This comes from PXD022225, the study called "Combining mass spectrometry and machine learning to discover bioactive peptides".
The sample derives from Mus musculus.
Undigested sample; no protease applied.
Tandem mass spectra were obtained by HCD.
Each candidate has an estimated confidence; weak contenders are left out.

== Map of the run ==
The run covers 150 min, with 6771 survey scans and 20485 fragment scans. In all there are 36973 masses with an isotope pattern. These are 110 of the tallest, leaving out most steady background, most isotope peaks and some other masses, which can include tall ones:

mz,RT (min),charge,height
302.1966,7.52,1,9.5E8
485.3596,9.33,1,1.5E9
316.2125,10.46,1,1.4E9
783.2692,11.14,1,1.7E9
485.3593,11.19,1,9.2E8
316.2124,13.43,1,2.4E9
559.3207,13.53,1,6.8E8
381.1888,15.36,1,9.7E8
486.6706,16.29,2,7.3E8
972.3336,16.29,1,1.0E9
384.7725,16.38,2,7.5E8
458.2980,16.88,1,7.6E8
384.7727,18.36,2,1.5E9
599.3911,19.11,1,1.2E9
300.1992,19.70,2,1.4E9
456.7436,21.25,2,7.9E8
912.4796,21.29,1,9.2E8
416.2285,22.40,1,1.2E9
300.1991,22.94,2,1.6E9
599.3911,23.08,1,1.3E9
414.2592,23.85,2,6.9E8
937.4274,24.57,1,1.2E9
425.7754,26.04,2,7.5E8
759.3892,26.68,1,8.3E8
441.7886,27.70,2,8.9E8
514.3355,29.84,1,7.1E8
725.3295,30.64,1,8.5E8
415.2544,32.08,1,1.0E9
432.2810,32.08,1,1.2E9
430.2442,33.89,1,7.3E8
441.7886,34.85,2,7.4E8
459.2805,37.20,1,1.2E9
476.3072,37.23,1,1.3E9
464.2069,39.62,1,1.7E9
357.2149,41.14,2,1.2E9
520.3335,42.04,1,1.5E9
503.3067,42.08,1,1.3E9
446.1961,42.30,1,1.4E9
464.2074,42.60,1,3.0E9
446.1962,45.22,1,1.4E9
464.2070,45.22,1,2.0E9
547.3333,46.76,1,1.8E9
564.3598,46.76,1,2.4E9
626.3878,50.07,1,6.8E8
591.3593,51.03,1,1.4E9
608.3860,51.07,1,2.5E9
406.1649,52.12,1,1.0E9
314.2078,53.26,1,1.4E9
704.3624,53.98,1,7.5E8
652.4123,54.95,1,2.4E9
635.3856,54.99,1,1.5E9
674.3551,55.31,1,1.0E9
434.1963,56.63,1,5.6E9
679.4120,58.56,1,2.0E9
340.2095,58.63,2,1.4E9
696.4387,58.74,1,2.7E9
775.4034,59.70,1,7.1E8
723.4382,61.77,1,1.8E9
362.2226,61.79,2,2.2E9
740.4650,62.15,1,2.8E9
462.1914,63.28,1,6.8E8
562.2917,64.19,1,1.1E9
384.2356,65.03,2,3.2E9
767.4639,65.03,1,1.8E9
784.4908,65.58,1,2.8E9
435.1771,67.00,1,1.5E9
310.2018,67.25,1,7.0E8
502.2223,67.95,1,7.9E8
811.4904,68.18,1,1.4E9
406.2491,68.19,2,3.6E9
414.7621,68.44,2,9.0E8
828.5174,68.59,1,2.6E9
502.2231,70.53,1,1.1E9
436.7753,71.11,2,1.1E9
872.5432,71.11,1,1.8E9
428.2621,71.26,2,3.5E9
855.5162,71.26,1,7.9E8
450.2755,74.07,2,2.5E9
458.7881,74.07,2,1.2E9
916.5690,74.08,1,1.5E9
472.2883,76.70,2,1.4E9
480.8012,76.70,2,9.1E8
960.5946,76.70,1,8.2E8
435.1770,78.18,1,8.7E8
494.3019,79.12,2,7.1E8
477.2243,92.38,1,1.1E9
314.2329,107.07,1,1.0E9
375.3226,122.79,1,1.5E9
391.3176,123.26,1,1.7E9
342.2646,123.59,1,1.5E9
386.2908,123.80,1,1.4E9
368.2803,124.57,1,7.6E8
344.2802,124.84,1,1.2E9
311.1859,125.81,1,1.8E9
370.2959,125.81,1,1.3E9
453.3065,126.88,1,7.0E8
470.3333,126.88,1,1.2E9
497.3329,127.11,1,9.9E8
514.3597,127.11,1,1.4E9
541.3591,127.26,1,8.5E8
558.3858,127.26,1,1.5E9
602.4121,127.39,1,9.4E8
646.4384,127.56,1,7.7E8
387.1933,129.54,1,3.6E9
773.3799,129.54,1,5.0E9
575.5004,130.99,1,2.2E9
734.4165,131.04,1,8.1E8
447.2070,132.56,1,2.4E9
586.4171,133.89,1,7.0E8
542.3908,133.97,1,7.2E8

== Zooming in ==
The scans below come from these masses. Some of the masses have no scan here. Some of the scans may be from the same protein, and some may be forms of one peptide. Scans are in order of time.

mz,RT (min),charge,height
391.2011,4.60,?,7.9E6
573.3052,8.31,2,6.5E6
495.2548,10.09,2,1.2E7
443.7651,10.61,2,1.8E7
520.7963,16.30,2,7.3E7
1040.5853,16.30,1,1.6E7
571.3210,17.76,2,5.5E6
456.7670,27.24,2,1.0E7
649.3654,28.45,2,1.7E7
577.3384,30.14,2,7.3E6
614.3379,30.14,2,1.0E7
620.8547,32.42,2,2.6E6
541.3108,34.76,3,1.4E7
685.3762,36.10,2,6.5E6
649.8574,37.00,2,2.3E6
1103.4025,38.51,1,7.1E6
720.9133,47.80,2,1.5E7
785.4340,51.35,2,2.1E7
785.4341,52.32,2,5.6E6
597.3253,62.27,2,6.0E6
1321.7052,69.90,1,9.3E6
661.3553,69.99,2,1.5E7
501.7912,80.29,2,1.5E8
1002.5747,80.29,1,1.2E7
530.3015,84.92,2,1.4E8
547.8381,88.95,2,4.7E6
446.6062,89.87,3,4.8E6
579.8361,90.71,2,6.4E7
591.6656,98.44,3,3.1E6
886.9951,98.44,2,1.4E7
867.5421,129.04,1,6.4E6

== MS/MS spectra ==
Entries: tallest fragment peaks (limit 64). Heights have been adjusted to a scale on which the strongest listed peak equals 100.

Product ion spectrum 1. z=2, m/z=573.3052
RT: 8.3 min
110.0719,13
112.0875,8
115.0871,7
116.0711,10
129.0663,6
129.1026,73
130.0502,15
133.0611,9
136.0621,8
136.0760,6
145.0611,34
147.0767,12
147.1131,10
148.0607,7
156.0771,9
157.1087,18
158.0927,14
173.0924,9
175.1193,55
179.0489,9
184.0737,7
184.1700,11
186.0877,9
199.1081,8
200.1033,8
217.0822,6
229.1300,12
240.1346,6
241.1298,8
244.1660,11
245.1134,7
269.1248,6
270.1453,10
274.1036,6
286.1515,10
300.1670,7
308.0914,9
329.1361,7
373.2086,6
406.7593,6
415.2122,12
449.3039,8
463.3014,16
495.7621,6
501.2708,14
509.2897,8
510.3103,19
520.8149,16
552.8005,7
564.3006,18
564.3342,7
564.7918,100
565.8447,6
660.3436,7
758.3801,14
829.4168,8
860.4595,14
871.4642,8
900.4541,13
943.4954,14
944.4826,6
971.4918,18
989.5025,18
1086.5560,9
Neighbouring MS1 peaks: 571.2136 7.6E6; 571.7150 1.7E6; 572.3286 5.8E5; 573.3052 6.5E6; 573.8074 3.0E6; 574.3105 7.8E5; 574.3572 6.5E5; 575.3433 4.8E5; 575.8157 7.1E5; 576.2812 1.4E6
Likeliest peptide: RESLSGQAAAR
Conf.: 0.99
Protein: Cytochrome b-c1 complex subunit Rieske, mitochondrial (Uqcrfs1, Q9CR68)
Ion assignments:
immonium R-NH3	112.0875
y1-H2O	157.1087
y1-NH3	158.0927
y1	175.1193
y2-NH3	229.1300
b2-NH3	269.1248
b2	286.1515
y3-NH3	300.1670
b8²⁺	415.2122
precursor-H2O²⁺	564.3006
precursor-NH3²⁺	564.7918
y7	660.3436
b7	758.3801
b8	829.4168
y9	860.4595
b9	900.4541
a10	943.4954
b10	971.4918
y10	989.5025

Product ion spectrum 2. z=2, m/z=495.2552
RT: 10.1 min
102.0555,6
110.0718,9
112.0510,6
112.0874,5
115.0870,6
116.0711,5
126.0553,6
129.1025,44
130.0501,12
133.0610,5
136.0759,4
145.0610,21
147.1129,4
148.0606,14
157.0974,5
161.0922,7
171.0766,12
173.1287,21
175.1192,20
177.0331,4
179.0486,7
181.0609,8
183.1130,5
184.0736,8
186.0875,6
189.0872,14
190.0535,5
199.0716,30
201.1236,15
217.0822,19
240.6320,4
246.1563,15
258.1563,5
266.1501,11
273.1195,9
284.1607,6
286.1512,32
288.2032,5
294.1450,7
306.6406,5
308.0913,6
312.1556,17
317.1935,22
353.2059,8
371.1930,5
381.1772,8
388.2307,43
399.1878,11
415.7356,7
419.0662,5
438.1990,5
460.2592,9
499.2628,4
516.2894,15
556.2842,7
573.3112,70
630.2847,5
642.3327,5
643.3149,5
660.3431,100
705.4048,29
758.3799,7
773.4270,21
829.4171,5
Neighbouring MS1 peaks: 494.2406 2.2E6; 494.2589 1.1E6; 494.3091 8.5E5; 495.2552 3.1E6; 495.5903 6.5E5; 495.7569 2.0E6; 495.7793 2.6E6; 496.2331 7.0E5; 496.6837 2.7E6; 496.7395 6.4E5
Likeliest peptide: ESLSGQAAAR
Conf.: 0.99
Protein: Cytochrome b-c1 complex subunit Rieske, mitochondrial (Uqcrfs1, Q9CR68)
Ion assignments:
a1	102.0555
immonium R-NH3	112.0874
int SG	145.0610
int SL-CO	173.1287
y1	175.1192
int SL-H2O	183.1130
int GQ	186.0875
a2	189.0872
b2-H2O	199.0716
int SL	201.1236
b2	217.0822
y2	246.1563
int SGQ	273.1195
b3-H2O	312.1556
y3	317.1935
y4	388.2307
b4-H2O	399.1878
y5-NH3	499.2628
y5	516.2894
y6-NH3	556.2842
y6	573.3112
y7-H2O	642.3327
y7-NH3	643.3149
y7	660.3431
y8	773.4270

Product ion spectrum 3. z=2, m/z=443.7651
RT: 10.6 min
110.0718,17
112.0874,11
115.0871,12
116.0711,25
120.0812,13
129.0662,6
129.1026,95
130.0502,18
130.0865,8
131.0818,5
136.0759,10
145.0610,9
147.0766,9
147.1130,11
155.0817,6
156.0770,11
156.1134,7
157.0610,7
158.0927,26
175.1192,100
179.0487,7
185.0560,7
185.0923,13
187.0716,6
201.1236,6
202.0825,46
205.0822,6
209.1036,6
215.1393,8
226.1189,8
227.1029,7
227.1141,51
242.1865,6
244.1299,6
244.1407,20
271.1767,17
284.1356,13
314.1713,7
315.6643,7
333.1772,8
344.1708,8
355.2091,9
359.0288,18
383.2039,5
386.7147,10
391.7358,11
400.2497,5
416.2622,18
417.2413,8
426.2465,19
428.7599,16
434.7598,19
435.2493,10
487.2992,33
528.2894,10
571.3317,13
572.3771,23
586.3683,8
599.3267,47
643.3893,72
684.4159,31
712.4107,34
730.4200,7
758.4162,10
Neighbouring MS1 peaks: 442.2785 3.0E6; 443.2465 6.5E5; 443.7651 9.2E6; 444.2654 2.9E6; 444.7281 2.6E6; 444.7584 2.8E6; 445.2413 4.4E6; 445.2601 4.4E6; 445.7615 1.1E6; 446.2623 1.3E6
Likeliest peptide: SRGVAGALR
Conf.: 0.99
Protein: Cytochrome b-c1 complex subunit Rieske, mitochondrial (Uqcrfs1, Q9CR68)
Ion assignments:
immonium R-NH3	112.0874
int AG	129.0662
y1-NH3	158.0927
y1	175.1192
b2-NH3	227.1141
b2	244.1407
y2-NH3	271.1767
b3-NH3	284.1356
b4-NH3	383.2039
y8-NH3²⁺	391.7358
y8²⁺	400.2497
y4	416.2622
precursor-H2O²⁺	434.7598
precursor-NH3²⁺	435.2493
y5	487.2992
b6	528.2894
a7	571.3317
y6	586.3683
b7	599.3267
y7	643.3893
a8	684.4159
b8	712.4107

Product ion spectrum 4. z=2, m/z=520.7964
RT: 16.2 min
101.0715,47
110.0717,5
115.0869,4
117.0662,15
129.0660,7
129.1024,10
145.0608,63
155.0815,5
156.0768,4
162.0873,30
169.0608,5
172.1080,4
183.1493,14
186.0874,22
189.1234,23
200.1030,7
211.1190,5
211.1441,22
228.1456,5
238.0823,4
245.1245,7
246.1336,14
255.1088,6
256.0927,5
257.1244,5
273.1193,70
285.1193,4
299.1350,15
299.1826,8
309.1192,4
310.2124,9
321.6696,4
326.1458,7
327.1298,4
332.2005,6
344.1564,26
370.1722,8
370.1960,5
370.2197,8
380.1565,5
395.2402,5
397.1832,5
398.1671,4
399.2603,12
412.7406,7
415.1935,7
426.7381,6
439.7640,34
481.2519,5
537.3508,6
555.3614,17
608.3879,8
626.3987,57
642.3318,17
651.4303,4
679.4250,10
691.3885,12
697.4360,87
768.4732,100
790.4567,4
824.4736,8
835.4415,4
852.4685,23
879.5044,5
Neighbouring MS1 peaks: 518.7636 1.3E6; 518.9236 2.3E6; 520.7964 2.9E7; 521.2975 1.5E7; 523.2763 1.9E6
Likeliest peptide: SGQAAARPLVA
Conf.: 0.99
Protein: Cytochrome b-c1 complex subunit Rieske, mitochondrial (Uqcrfs1, Q9CR68)
Ion assignments:
immonium Q	101.0715
a2	117.0662
b2	145.0608
int QA-CO	172.1080
int PL-CO	183.1493
int GQ	186.0874
y2	189.1234
int QA	200.1030
int PL	211.1441
int AR	228.1456
a3	245.1245
b3-H2O	255.1088
b3-NH3	256.0927
int GQA	257.1244
b3	273.1193
int AAR	299.1826
int PLV	310.2124
b7²⁺	321.6696
b4-H2O	326.1458
b4-NH3	327.1298
b4	344.1564
b8²⁺	370.1960
int AAAR	370.2197
b5-H2O	397.1832
b5-NH3	398.1671
y4	399.2603
b5	415.1935
b9²⁺	426.7381
y5	555.3614
y6	626.3987
b7	642.3318
y7	697.4360
y8	768.4732
a9	824.4736
b9-NH3	835.4415
b9	852.4685
y9-NH3	879.5044

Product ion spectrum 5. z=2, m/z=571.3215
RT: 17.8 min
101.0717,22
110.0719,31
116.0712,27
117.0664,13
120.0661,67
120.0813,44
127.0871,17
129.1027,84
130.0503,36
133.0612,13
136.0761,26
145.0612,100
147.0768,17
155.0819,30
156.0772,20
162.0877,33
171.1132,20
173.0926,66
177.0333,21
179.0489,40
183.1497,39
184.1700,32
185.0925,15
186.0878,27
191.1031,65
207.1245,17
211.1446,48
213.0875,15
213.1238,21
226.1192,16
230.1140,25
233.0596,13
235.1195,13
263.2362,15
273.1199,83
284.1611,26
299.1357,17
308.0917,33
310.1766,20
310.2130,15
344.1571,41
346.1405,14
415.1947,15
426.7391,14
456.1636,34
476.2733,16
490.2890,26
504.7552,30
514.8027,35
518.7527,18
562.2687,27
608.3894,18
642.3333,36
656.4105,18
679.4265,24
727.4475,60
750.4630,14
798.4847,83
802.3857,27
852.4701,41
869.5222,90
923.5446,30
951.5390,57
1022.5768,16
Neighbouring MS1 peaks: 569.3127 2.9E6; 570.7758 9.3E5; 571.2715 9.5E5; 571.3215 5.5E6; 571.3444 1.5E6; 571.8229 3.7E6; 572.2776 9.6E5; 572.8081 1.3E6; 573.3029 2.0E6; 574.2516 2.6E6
Relative to scan 4, this peptide measures about 101.05 Da heavier. Recurring here: that scan's b2, b3, b4, b5, b7, b9 and b9²⁺. Shifted by that mass: that scan's y5 to 656.4105 (y6 here), y6 to 727.4475 (y7 here), y7 to 798.4847 (y8 here), y8 to 869.5222 (y9 here).
Likeliest peptide: SGQAAARPLVAT
Conf.: 0.99
Protein: Cytochrome b-c1 complex subunit Rieske, mitochondrial (Uqcrfs1, Q9CR68)
Ion assignments:
immonium Q	101.0717
a2	117.0664
y1	120.0661
b2	145.0612
int VA	171.1132
y2-H2O	173.0926
int PL-CO	183.1497
int GQ	186.0878
y2	191.1031
int PL	211.1446
b3	273.1199
int PLV	310.2130
b4	344.1571
b5	415.1947
b9²⁺	426.7391
b10²⁺	476.2733
y10-H2O²⁺	490.2890
b7	642.3333
y6	656.4105
y7	727.4475
y8	798.4847
b9	852.4701
y9	869.5222
a10	923.5446
b10	951.5390
b11	1022.5768

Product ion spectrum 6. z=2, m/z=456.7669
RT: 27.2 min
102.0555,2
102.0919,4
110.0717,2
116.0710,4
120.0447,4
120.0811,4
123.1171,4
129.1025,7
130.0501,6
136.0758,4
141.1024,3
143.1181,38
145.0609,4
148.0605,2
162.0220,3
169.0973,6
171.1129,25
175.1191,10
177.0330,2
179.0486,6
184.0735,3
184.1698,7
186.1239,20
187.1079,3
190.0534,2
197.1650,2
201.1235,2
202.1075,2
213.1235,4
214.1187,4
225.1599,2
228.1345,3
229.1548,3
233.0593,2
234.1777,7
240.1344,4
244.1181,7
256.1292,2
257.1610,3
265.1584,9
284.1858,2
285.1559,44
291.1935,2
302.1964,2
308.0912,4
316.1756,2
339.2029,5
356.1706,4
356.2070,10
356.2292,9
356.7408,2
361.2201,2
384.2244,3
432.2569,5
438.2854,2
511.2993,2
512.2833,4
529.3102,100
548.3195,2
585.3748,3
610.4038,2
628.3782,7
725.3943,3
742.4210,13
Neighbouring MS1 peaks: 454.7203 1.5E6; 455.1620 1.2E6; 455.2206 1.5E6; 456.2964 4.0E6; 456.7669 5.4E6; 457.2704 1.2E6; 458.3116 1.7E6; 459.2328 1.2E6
Likeliest peptide: GLNVPASVR
Conf.: 0.99
Protein: Cytochrome b-c1 complex subunit Rieske, mitochondrial (Uqcrfs1, Q9CR68)
Ion assignments:
int PA-CO	141.1024
a2	143.1181
int PA	169.0973
b2	171.1129
y1	175.1191
int NV-CO	186.1239
int SV	187.1079
int NV	214.1187
int LN	228.1345
int PAS	256.1292
a3	257.1610
y5²⁺	265.1584
b3	285.1559
a4	356.2292
y3	361.2201
b4	384.2244
y4	432.2569
y5-H2O	511.2993
y5-NH3	512.2833
y5	529.3102
y6	628.3782
y7-NH3	725.3943
y7	742.4210

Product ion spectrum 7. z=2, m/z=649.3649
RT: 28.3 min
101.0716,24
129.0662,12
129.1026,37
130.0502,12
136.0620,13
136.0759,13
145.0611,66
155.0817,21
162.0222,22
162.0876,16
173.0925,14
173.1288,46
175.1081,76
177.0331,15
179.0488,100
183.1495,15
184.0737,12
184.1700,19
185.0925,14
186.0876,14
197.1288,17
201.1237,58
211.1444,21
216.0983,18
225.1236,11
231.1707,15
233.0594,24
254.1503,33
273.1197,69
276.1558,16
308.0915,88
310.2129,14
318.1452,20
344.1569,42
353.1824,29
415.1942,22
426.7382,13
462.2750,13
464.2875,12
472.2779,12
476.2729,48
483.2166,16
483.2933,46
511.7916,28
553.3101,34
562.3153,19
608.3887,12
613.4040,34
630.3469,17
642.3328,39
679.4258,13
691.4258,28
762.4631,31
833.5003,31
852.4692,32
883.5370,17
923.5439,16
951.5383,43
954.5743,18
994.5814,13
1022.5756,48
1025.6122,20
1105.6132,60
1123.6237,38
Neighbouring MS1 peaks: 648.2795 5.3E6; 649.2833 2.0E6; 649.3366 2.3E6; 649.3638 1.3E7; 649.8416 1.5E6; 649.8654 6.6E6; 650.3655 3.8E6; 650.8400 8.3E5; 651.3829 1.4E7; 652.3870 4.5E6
Compared with scan 5, the neutral mass is about 156.09 Da heavier. The peaks in common include that scan's b4, b5, b7, b9, b9²⁺, b10, b10²⁺ and b11. Moved by the same mass: that scan's y1 to 276.1558 (y3 here), y7 to 883.5370 (y9 here), y8 to 954.5743 (y10 here), y9 to 1025.6122 (y11 here).
Likeliest peptide: SGQAAARPLVATVG
Conf.: 0.99
Protein: Cytochrome b-c1 complex subunit Rieske, mitochondrial (Uqcrfs1, Q9CR68)
Ion assignments:
immonium Q	101.0716
b2	145.0611
int AT-H2O	155.0817
int AT	173.0925
int TV-CO	173.1288
y2	175.1081
int PL-CO	183.1495
int GQ	186.0876
int TV	201.1237
int PL	211.1444
b3	273.1197
y3	276.1558
int PLV	310.2129
b4	344.1569
b5	415.1942
b9²⁺	426.7382
b10²⁺	476.2729
b11²⁺	511.7916
b12-H2O²⁺	553.3101
b12²⁺	562.3153
b7	642.3328
b9	852.4692
y9	883.5370
a10	923.5439
b10	951.5383
y10	954.5743
a11	994.5814
b11	1022.5756
y11	1025.6122
b12-H2O	1105.6132
b12	1123.6237

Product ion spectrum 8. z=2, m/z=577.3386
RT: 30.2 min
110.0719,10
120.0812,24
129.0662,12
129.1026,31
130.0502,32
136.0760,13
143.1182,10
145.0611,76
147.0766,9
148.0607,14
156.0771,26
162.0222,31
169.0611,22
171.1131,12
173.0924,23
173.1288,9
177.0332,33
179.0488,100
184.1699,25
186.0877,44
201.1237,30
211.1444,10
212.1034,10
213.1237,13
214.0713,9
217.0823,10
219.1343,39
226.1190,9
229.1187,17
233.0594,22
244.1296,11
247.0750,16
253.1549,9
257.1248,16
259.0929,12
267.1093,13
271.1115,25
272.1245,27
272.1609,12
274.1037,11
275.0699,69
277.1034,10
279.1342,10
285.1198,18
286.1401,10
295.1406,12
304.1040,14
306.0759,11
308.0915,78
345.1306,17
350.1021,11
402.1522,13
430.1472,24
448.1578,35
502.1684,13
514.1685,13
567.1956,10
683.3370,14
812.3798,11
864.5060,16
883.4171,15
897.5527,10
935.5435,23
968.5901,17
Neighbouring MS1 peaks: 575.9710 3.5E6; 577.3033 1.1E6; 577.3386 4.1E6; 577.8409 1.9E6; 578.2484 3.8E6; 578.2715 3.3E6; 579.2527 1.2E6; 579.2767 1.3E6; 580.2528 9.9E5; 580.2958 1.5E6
Likeliest peptide: GQAAARPLVATV
Conf.: 0.90
Protein: Cytochrome b-c1 complex subunit Rieske, mitochondrial (Uqcrfs1, Q9CR68)
Ion assignments:
b2-NH3	169.0611
b2	186.0877
y2-H2O	201.1237
y2	219.1343
b3	257.1248
y3-H2O	272.1609
b9	864.5060
y9	897.5527
b10	935.5435
y10	968.5901

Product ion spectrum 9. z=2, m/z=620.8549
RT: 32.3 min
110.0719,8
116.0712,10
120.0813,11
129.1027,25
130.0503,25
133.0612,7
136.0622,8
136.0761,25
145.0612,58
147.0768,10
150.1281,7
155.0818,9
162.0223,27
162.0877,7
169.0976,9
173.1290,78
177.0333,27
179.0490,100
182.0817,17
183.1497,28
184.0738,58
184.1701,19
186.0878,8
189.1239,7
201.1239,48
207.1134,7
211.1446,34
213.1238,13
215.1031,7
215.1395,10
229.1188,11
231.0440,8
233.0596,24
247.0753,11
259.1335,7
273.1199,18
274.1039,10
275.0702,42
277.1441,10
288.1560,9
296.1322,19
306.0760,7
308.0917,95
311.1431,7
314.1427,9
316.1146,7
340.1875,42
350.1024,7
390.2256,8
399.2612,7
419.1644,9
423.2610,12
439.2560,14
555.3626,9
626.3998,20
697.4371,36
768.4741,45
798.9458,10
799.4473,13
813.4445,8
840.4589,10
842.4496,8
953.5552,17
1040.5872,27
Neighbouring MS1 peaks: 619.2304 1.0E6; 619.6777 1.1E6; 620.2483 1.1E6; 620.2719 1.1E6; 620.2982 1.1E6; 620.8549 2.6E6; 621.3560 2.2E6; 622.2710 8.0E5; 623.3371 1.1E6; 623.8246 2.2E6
Compared with scan 4, this peptide measures about 200.12 Da heavier. Recurring here: scan 4's y2, y4, y5, y6, y7 and y8. Moved by the same mass: that scan's b7 to 842.4496 (b9 here).
Likeliest peptide: SLSGQAAARPLVA
Conf.: 0.99
Protein: Cytochrome b-c1 complex subunit Rieske, mitochondrial (Uqcrfs1, Q9CR68)
Ion assignments:
a2	173.1290
y2	189.1239
b2	201.1239
int SGQ	273.1199
b3	288.1560
y4	399.2612
y5	555.3626
y6	626.3998
y7	697.4371
y8	768.4741
b9	842.4496
y10	953.5552
y11	1040.5872

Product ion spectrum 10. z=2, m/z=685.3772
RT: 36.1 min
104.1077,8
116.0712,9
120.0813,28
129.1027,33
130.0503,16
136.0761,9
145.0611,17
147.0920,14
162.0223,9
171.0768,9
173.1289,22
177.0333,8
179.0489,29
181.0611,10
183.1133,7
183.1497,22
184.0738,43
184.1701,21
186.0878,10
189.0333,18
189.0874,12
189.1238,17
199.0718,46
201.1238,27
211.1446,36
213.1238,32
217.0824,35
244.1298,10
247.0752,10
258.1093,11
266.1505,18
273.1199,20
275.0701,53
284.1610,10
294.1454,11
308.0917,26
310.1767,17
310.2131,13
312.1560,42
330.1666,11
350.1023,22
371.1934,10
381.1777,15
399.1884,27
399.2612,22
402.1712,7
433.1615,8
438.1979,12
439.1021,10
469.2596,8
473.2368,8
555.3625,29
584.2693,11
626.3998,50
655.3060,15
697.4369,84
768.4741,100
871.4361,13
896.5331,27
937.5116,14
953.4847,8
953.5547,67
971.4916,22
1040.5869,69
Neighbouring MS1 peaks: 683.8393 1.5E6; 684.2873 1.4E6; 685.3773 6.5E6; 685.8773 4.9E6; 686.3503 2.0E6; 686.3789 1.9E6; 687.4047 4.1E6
Against scan 9, this peptide measures about 129.04 Da heavier. Shared peaks include scan 9's y2, y4, y5, y6, y7, y8, y10 and y11. Moved by the same mass: that scan's b2 to 330.1666 (b3 here), b9 to 971.4916 (b10 here).
Likeliest peptide: ESLSGQAAARPLVA
Conf.: 0.99
Protein: Cytochrome b-c1 complex subunit Rieske, mitochondrial (Uqcrfs1, Q9CR68)
Ion assignments:
int SG	145.0611
int SL-CO	173.1289
int SL-H2O	183.1133
int PL-CO	183.1497
int GQ	186.0878
a2	189.0874
y2	189.1238
b2-H2O	199.0718
int SL	201.1238
int PL	211.1446
b2	217.0824
int SGQ	273.1199
int PLV	310.2131
b3-H2O	312.1560
b3	330.1666
b4-H2O	399.1884
y4	399.2612
y5	555.3625
b6-H2O	584.2693
y6	626.3998
b7-H2O	655.3060
y7	697.4369
y8	768.4741
y9	896.5331
b10-H2O	953.4847
y10	953.5547
b10	971.4916
y11	1040.5869

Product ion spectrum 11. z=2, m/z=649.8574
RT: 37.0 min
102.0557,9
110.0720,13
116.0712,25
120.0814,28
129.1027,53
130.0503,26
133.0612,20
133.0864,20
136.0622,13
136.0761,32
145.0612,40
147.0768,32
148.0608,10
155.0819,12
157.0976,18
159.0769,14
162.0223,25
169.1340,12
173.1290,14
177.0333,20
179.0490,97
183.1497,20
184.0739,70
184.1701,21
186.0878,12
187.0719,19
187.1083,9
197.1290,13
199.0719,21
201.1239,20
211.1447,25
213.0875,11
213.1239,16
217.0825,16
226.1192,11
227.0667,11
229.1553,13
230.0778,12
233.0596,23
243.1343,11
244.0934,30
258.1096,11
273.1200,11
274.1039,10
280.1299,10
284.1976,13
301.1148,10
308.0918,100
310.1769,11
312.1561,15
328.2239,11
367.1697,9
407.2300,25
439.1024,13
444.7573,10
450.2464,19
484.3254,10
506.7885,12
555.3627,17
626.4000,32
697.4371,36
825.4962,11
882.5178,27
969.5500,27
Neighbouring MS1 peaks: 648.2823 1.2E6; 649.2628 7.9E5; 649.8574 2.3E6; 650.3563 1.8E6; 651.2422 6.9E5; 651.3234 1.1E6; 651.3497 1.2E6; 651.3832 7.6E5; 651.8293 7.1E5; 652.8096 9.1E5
Against scan 10, the neutral mass is about 71.04 Da lighter. Shared peaks include scan 10's b2. Moved by the same mass: scan 10's y4 to 328.2239 (y3 here), y5 to 484.3254 (y4 here), y6 to 555.3627 (y5 here), y7 to 626.4000 (y6 here), y8 to 697.4371 (y7 here).
Likeliest peptide: ESLSGQAAARPLV
Conf.: 0.99
Protein: Cytochrome b-c1 complex subunit Rieske, mitochondrial (Uqcrfs1, Q9CR68)
Ion assignments:
a1	102.0557
b2-H2O	199.0719
b2	217.0825
b3-H2O	312.1561
y3	328.2239
y4	484.3254
y5	555.3627
y6	626.4000
y7	697.4371
y8	825.4962
y9	882.5178
y10	969.5500

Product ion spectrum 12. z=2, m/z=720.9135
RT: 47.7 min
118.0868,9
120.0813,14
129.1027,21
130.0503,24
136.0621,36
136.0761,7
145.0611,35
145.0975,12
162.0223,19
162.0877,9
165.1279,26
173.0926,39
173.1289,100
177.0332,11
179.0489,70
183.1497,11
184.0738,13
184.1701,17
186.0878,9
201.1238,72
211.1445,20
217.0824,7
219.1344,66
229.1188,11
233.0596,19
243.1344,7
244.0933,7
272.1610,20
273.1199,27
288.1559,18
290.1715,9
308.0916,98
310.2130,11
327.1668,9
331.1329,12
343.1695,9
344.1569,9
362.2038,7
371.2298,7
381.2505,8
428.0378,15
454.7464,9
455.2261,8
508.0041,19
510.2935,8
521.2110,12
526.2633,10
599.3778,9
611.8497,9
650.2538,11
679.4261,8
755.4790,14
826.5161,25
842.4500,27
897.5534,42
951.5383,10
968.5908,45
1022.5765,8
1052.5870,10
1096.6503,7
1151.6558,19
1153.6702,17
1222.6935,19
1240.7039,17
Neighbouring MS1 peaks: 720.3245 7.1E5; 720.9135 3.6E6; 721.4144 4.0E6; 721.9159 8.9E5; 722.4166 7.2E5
Against scan 9, this peptide measures about 200.12 Da heavier. Shared peaks include scan 9's b2, b3 and b9. Shifted by that mass: that scan's y4 to 599.3778 (y6 here), y5 to 755.4790 (y7 here), y6 to 826.5161 (y8 here), y7 to 897.5534 (y9 here), y8 to 968.5908 (y10 here).
Likeliest peptide: SLSGQAAARPLVATV
Conf.: 0.99
Protein: Cytochrome b-c1 complex subunit Rieske, mitochondrial (Uqcrfs1, Q9CR68)
Ion assignments:
y1	118.0868
int SG	145.0611
int AT-CO	145.0975
int AT	173.0926
a2	173.1289
int PL-CO	183.1497
int GQ	186.0878
b2	201.1238
int PL	211.1445
y2	219.1344
y3-H2O	272.1610
int SGQ	273.1199
b3	288.1559
y3	290.1715
int PLV	310.2130
b4-H2O	327.1668
int SGQA	344.1569
y4-H2O	371.2298
int PLVA	381.2505
b5-H2O	455.2261
b6-H2O	526.2633
y6	599.3778
b13²⁺	611.8497
y7	755.4790
y8	826.5161
b9	842.4500
y9	897.5534
y10	968.5908
b11	1052.5870
y11	1096.6503
b12	1151.6558
y12	1153.6702
b13	1222.6935
y13	1240.7039

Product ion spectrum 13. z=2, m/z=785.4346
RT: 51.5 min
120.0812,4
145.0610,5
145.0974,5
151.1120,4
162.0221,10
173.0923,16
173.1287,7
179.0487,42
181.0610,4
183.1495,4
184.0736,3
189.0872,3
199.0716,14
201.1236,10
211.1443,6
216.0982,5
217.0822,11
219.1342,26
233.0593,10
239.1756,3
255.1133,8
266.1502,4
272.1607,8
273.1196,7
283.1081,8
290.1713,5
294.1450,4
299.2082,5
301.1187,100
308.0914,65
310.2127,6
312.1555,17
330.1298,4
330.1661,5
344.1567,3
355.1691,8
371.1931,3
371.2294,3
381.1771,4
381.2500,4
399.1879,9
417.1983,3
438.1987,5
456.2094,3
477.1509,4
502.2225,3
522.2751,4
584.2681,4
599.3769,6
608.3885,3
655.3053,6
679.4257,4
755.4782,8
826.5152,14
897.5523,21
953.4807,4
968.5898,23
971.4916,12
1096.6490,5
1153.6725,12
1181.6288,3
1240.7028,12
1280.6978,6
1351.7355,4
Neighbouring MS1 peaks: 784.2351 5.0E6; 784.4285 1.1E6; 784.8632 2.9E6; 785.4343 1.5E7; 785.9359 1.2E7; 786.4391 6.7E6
Against scan 12, the neutral mass is about 129.04 Da heavier. Recurring here: that scan's y6, y7, y8, y9, y10, y11, y12 and y13. Shifted by that mass: that scan's b2 to 330.1661 (b3 here), b3 to 417.1983 (b4 here), b9 to 971.4916 (b10 here), b11 to 1181.6288 (b12 here), b12 to 1280.6978 (b13 here).
Likeliest peptide: ESLSGQAAARPLVATV
Conf.: 0.99
Protein: Cytochrome b-c1 complex subunit Rieske, mitochondrial (Uqcrfs1, Q9CR68)
Ion assignments:
int SG	145.0610
int AT-CO	145.0974
int AT	173.0923
int PL-CO	183.1495
a2	189.0872
b2-H2O	199.0716
y2-H2O	201.1236
int PL	211.1443
b2	217.0822
y2	219.1342
y3-H2O	272.1607
int SGQ	273.1196
y3	290.1713
int PLV	310.2127
b3-H2O	312.1555
b3	330.1661
int SGQA	344.1567
y4-H2O	371.2294
int PLVA	381.2500
b4-H2O	399.1879
b4	417.1983
b5-H2O	456.2094
b6-H2O	584.2681
y6	599.3769
b7-H2O	655.3053
y7	755.4782
y8	826.5152
y9	897.5523
b10-H2O	953.4807
y10	968.5898
b10	971.4916
y11	1096.6490
y12	1153.6725
b12	1181.6288
y13	1240.7028
b13	1280.6978
b14	1351.7355

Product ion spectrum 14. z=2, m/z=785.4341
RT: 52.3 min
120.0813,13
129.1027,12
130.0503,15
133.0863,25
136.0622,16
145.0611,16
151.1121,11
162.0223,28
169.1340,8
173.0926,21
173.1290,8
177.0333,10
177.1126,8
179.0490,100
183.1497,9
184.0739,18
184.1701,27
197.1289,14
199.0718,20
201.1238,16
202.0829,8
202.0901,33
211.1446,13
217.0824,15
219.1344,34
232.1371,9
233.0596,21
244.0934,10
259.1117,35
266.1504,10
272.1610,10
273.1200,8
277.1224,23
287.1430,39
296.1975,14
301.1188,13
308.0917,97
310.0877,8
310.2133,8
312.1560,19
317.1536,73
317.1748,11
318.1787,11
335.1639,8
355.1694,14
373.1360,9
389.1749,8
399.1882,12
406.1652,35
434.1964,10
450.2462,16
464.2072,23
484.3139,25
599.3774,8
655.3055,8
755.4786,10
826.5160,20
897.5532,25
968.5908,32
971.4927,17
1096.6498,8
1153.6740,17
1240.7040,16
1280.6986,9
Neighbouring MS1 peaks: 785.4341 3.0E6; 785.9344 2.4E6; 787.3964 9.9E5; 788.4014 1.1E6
The same precursor as scan 13. Shared peaks include scan 13's y6, y7, y8, y9, y10, y11, y12 and y13.
Likeliest peptide: ESLSGQAAARPLVATV
Conf.: 0.99
Protein: Cytochrome b-c1 complex subunit Rieske, mitochondrial (Uqcrfs1, Q9CR68)
Ion assignments:
b2-H2O	199.0718
y2-H2O	201.1238
b2	217.0824
y2	219.1344
y3-H2O	272.1610
int SGQ	273.1200
int PLV	310.2133
b3-H2O	312.1560
b4-H2O	399.1882
y5-H2O	484.3139
y6	599.3774
b7-H2O	655.3055
y7	755.4786
y8	826.5160
y9	897.5532
y10	968.5908
b10	971.4927
y11	1096.6498
y12	1153.6740
y13	1240.7040
b13	1280.6986

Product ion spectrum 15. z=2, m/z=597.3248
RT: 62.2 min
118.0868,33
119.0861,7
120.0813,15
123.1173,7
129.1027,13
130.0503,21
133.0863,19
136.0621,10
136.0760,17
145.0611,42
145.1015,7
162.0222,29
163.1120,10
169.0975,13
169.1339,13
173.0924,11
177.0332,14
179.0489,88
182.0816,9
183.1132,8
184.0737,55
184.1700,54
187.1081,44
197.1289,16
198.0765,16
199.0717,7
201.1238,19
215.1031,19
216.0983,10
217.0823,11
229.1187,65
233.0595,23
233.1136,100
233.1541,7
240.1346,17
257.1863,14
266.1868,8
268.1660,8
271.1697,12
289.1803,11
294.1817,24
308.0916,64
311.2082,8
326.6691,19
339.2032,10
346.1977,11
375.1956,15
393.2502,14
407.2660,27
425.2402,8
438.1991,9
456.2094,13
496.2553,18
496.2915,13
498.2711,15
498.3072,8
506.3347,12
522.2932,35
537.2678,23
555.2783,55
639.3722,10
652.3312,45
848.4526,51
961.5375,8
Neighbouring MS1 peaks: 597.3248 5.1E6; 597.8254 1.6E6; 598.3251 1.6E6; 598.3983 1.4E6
Likeliest peptide: VPAASEPPVLDV
Conf.: 0.99
Protein: Cytochrome b-c1 complex subunit Rieske, mitochondrial (Uqcrfs1, Q9CR68)
Ion assignments:
y1	118.0868
a2	169.1339
b2	197.1289
y2-H2O	215.1031
y2	233.1136
int PAA	240.1346
b3	268.1660
int PPV	294.1817
a4	311.2082
b4	339.2032
y3	346.1977
int PPVL	407.2660
int PVLD	425.2402
int PAASE	456.2094
int PPVLD	522.2932
b6-H2O	537.2678
b6	555.2783
y6	639.3722
b7	652.3312
b9	848.4526
b10	961.5375

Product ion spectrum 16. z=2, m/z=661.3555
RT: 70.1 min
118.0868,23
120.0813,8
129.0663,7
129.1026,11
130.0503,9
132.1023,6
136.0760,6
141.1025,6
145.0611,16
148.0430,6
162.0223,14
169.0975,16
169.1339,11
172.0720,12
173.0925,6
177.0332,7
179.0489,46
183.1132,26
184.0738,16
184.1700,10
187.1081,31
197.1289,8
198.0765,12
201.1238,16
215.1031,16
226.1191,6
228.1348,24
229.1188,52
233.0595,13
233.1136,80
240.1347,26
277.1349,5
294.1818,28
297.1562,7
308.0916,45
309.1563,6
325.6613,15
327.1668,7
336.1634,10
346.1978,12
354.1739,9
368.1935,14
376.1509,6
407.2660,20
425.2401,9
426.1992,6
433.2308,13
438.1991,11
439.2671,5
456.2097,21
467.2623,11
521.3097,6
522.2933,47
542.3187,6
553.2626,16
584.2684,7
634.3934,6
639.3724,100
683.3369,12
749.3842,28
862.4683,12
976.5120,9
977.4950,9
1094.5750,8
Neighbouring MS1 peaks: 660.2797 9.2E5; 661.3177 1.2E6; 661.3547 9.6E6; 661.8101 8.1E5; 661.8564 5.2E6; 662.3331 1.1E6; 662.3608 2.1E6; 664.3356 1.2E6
Relative to scan 15, the neutral mass is about 128.06 Da heavier. Shared peaks include scan 15's y1, y2, y3 and y6. Shifted by that mass: that scan's b4 to 467.2623 (b6 here), b6 to 683.3369 (b8 here), b9 to 976.5120 (b11 here).
Likeliest peptide: GAVPAASEPPVLDV
Conf.: 0.99
Protein: Cytochrome b-c1 complex subunit Rieske, mitochondrial (Uqcrfs1, Q9CR68)
Ion assignments:
y1	118.0868
b2	129.0663
y2-H2O	215.1031
b3	228.1348
y2	233.1136
int PAA	240.1347
int PPV	294.1818
int PAAS	327.1668
y3	346.1978
int PPVL	407.2660
int PVLD	425.2401
a6	439.2671
int PAASE	456.2097
b6	467.2623
int PPVLD	522.2933
y5	542.3187
int PAASEP	553.2626
y6	639.3724
b8	683.3369
b11	976.5120
y11	1094.5750

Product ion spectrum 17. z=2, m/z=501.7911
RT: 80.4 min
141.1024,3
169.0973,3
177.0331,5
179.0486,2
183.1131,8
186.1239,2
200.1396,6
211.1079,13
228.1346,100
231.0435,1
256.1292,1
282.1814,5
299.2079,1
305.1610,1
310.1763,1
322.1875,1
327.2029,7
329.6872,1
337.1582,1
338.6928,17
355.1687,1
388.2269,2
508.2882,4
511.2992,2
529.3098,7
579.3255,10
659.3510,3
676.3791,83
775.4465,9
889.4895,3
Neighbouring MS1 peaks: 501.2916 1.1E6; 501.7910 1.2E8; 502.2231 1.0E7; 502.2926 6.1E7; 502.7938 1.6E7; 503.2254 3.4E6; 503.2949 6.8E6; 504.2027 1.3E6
Likeliest peptide: LNVPASVRF
Conf.: 0.99
Protein: Cytochrome b-c1 complex subunit Rieske, mitochondrial (Uqcrfs1, Q9CR68)
Ion assignments:
int PA-CO	141.1024
int PA	169.0973
a2	200.1396
b2-NH3	211.1079
b2	228.1346
int PAS	256.1292
a3	299.2079
y2-NH3	305.1610
b3-NH3	310.1763
y2	322.1875
b3	327.2029
y6-H2O²⁺	329.6872
y6²⁺	338.6928
y7²⁺	388.2269
y4	508.2882
int PASVR	511.2992
y5	579.3255
y6-NH3	659.3510
y6	676.3791
y7	775.4465
y8	889.4895

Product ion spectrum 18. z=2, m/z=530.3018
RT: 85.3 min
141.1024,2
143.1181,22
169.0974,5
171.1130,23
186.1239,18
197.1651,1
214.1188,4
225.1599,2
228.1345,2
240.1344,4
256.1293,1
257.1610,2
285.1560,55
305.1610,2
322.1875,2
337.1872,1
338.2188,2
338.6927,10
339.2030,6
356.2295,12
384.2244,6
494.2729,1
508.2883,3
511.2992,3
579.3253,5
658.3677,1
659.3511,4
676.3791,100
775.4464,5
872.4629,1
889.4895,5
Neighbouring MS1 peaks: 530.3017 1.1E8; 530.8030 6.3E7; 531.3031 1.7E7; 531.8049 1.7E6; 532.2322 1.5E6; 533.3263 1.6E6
Compared with scan 17, the neutral mass is about 57.02 Da heavier. Shared peaks include scan 17's y2, y4, y5, y6, y6²⁺, y7 and y8. Moved by the same mass: that scan's b2 to 285.1560 (b3 here), b3 to 384.2244 (b4 here).
Likeliest peptide: GLNVPASVRF
Conf.: 0.99
Protein: Cytochrome b-c1 complex subunit Rieske, mitochondrial (Uqcrfs1, Q9CR68)
Ion assignments:
int PA-CO	141.1024
a2	143.1181
int PA	169.0974
b2	171.1130
int NV-CO	186.1239
int NV	214.1188
int LN	228.1345
int PAS	256.1293
a3	257.1610
b3	285.1560
y2-NH3	305.1610
y2	322.1875
y6²⁺	338.6927
a4	356.2295
b4	384.2244
y4	508.2883
int PASVR	511.2992
y5	579.3253
y6-H2O	658.3677
y6-NH3	659.3511
y6	676.3791
y7	775.4464
y8-NH3	872.4629
y8	889.4895

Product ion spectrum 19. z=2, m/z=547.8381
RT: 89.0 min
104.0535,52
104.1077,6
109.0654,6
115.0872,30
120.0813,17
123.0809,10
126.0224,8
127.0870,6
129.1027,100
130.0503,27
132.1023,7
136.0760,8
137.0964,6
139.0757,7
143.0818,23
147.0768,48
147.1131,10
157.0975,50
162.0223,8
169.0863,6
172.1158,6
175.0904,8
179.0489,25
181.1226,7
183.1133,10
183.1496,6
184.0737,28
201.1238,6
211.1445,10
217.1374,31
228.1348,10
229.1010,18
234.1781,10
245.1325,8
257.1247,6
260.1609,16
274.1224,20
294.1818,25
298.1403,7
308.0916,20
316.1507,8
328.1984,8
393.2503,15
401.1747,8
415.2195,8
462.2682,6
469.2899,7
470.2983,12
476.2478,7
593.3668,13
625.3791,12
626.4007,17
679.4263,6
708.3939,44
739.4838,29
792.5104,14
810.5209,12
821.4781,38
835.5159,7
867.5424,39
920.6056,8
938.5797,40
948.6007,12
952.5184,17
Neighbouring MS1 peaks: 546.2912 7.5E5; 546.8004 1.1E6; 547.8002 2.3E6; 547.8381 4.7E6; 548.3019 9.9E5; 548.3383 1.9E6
Likeliest peptide: GVAGALRPLLQ
Conf.: 0.99
Protein: Cytochrome b-c1 complex subunit Rieske, mitochondrial (Uqcrfs1, Q9CR68)
Ion assignments:
a2	129.1027
y1-NH3	130.0503
y1	147.0768
b2	157.0975
b3	228.1348
y2	260.1609
y4	470.2983
b7	625.3791
y5	626.4007
y6	739.4838
y7	810.5209
b9	835.5159
y8	867.5424
a10	920.6056
y9	938.5797
b10	948.6007
Apparently also in the isolation window: AAMLDTVVFK [z=2] - b2 143.0818, y1 147.1131, b3 274.1224, y2 294.1818, y3 393.2503, y5 593.3668, y6 708.3939, y7 821.4781, y8 952.5184

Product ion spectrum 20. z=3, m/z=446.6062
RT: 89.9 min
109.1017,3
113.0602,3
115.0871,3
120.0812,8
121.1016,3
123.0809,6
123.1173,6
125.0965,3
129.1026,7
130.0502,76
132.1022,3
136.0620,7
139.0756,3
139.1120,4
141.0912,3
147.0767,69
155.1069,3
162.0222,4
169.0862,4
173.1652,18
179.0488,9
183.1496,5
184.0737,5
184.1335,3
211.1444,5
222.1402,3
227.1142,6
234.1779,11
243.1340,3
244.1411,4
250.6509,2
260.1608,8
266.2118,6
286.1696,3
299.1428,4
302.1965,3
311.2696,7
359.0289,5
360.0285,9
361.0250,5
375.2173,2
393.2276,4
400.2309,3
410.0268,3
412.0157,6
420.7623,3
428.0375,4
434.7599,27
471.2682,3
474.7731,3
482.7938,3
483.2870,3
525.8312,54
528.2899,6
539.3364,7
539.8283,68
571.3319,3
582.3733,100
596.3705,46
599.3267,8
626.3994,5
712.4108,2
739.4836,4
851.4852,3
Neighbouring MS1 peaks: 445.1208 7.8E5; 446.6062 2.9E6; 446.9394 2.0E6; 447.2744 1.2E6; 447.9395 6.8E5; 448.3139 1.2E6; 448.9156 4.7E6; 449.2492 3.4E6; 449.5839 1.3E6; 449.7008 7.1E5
Against scan 19, this peptide measures about 243.14 Da heavier. Shared peaks include scan 19's y1, y2, y5 and y6. Moved by the same mass: scan 19's b2 to 400.2309 (b4 here), b3 to 471.2682 (b5 here).
Likeliest peptide: SRGVAGALRPLLQ
Conf.: 0.99
Protein: Cytochrome b-c1 complex subunit Rieske, mitochondrial (Uqcrfs1, Q9CR68)
Ion assignments:
y1-NH3	130.0502
y1	147.0767
int PL-CO	183.1496
int PL	211.1444
b2-NH3	227.1142
y2-NH3	243.1340
b2	244.1411
y2	260.1608
b4	400.2309
b9²⁺	434.7599
b5	471.2682
b10-NH3²⁺	474.7731
b10²⁺	483.2870
b6	528.2899
b11²⁺	539.8283
a7	571.3319
b12²⁺	596.3705
b7	599.3267
y5	626.3994
b8	712.4108
y6	739.4836
b9-NH3	851.4852

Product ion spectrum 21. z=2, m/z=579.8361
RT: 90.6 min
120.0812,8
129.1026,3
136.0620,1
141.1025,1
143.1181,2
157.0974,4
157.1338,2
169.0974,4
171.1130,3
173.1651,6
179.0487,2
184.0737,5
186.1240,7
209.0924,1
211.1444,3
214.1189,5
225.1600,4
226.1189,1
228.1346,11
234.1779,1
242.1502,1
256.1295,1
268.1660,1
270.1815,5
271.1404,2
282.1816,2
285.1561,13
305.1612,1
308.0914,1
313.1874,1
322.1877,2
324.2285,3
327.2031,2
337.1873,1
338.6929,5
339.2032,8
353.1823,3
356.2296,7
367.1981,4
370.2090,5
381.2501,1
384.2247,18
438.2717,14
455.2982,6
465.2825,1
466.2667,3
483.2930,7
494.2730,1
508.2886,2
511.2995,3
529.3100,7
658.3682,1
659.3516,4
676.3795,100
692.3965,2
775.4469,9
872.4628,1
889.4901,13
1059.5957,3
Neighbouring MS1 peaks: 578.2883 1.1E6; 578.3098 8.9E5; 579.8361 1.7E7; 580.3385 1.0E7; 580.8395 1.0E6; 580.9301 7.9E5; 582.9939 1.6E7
Relative to scan 18, this peptide measures about 99.07 Da heavier. The peaks in common include that scan's y2, y4, y6, y6²⁺, y7 and y8. Shifted by that mass: scan 18's b2 to 270.1815 (b3 here), b3 to 384.2247 (b4 here), b4 to 483.2930 (b5 here).
Likeliest peptide: VGLNVPASVRF
Conf.: 0.99
Protein: Cytochrome b-c1 complex subunit Rieske, mitochondrial (Uqcrfs1, Q9CR68)
Ion assignments:
immonium F	120.0812
a2	129.1026
int PA-CO	141.1025
int GL-CO	143.1181
b2	157.0974
int PA	169.0974
int GL	171.1130
int NV-CO	186.1240
int NV	214.1189
int LN	228.1346
int PAS	256.1295
int VPA	268.1660
b3	270.1815
int GLN	285.1561
y2-NH3	305.1612
y2	322.1877
int LNV	327.2031
y6²⁺	338.6929
a4	356.2296
b4-NH3	367.1981
b4	384.2247
a5	455.2982
b5-H2O	465.2825
b5-NH3	466.2667
b5	483.2930
y4	508.2886
int PASVR	511.2995
y6-H2O	658.3682
y6-NH3	659.3516
y6	676.3795
y7	775.4469
y8-NH3	872.4628
y8	889.4901
y10	1059.5957

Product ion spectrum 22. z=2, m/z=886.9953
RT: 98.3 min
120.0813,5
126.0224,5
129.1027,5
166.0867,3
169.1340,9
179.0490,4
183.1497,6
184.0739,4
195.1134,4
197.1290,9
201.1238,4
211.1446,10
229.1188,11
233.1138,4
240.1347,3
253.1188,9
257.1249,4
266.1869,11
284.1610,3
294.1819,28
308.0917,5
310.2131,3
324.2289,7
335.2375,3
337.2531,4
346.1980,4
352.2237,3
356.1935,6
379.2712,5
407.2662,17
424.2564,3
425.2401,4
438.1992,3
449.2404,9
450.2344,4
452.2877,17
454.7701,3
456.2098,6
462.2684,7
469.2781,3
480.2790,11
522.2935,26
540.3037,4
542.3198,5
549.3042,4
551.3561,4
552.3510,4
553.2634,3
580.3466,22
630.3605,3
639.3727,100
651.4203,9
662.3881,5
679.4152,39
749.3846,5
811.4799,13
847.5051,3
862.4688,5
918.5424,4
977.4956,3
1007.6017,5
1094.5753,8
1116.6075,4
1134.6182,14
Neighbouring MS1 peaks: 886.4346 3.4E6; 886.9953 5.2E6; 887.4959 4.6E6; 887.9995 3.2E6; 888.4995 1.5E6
Compared with scan 16, this peptide measures about 451.28 Da heavier. Recurring here: that scan's y2, y3, y5, y6 and y11. Shifted by that mass: scan 16's b2 to 580.3466 (b6 here), b3 to 679.4152 (b7 here), b6 to 918.5424 (b10 here), b8 to 1134.6182 (b12 here).
Likeliest peptide: PLLQGAVPAASEPPVLDV
Conf.: 0.99
Protein: Cytochrome b-c1 complex subunit Rieske, mitochondrial (Uqcrfs1, Q9CR68)
Ion assignments:
int VP-CO	169.1340
a2	183.1497
int PP	195.1134
int VP	197.1290
int LD-CO	201.1238
b2	211.1446
int LD	229.1188
y2	233.1138
int PAA	240.1347
int QGA	257.1249
int PPV	294.1819
int PVL	310.2131
b3	324.2289
y3	346.1980
int QGAV	356.1935
int PPVL	407.2662
int PVLD	425.2401
b4	452.2877
int PAASE	456.2098
int PPVLD	522.2935
y5	542.3198
a6	552.3510
int PAASEP	553.2634
b6	580.3466
y6	639.3727
a7	651.4203
b7-NH3	662.3881
b7	679.4152
b9	847.5051
b10	918.5424
y11	1094.5753
b12-H2O	1116.6075
b12	1134.6182

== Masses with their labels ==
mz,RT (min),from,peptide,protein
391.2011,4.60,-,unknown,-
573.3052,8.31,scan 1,RESLSGQAAAR,Uqcrfs1
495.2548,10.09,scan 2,ESLSGQAAAR,Uqcrfs1
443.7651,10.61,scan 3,SRGVAGALR,Uqcrfs1
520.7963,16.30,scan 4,SGQAAARPLVA,Uqcrfs1
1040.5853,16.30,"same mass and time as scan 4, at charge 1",SGQAAARPLVA,Uqcrfs1
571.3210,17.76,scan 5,SGQAAARPLVAT,Uqcrfs1
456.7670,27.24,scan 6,GLNVPASVR,Uqcrfs1
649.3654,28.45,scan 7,SGQAAARPLVATVG,Uqcrfs1
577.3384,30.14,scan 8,GQAAARPLVATV,Uqcrfs1
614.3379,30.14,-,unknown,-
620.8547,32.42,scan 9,SLSGQAAARPLVA,Uqcrfs1
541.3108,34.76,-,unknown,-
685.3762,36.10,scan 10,ESLSGQAAARPLVA,Uqcrfs1
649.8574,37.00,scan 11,ESLSGQAAARPLV,Uqcrfs1
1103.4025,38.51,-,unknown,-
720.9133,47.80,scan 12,SLSGQAAARPLVATV,Uqcrfs1
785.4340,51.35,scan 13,ESLSGQAAARPLVATV,Uqcrfs1
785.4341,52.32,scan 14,ESLSGQAAARPLVATV,Uqcrfs1
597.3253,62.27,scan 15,VPAASEPPVLDV,Uqcrfs1
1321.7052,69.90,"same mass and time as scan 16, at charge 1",GAVPAASEPPVLDV,Uqcrfs1
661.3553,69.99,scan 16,GAVPAASEPPVLDV,Uqcrfs1
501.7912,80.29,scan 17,LNVPASVRF,Uqcrfs1
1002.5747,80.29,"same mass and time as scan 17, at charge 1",LNVPASVRF,Uqcrfs1
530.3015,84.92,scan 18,GLNVPASVRF,Uqcrfs1
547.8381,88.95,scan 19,GVAGALRPLLQ,Uqcrfs1
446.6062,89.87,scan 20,SRGVAGALRPLLQ,Uqcrfs1
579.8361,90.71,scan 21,VGLNVPASVRF,Uqcrfs1
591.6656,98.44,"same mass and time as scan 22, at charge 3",PLLQGAVPAASEPPVLDV,Uqcrfs1
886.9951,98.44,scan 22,PLLQGAVPAASEPPVLDV,Uqcrfs1
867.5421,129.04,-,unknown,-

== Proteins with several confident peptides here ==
- Scans 1, 2, 3, 4, 5, 6, 7, 8, 9, 10, 11, 12, 13, 14, 15, 16, 17, 18, 19, 20, 21 and 22: 21 peptides of Cytochrome b-c1 complex subunit Rieske, mitochondrial (Uqcrfs1, Q9CR68). These scans cover residues 19-45 and 52-78 of its 274 residues.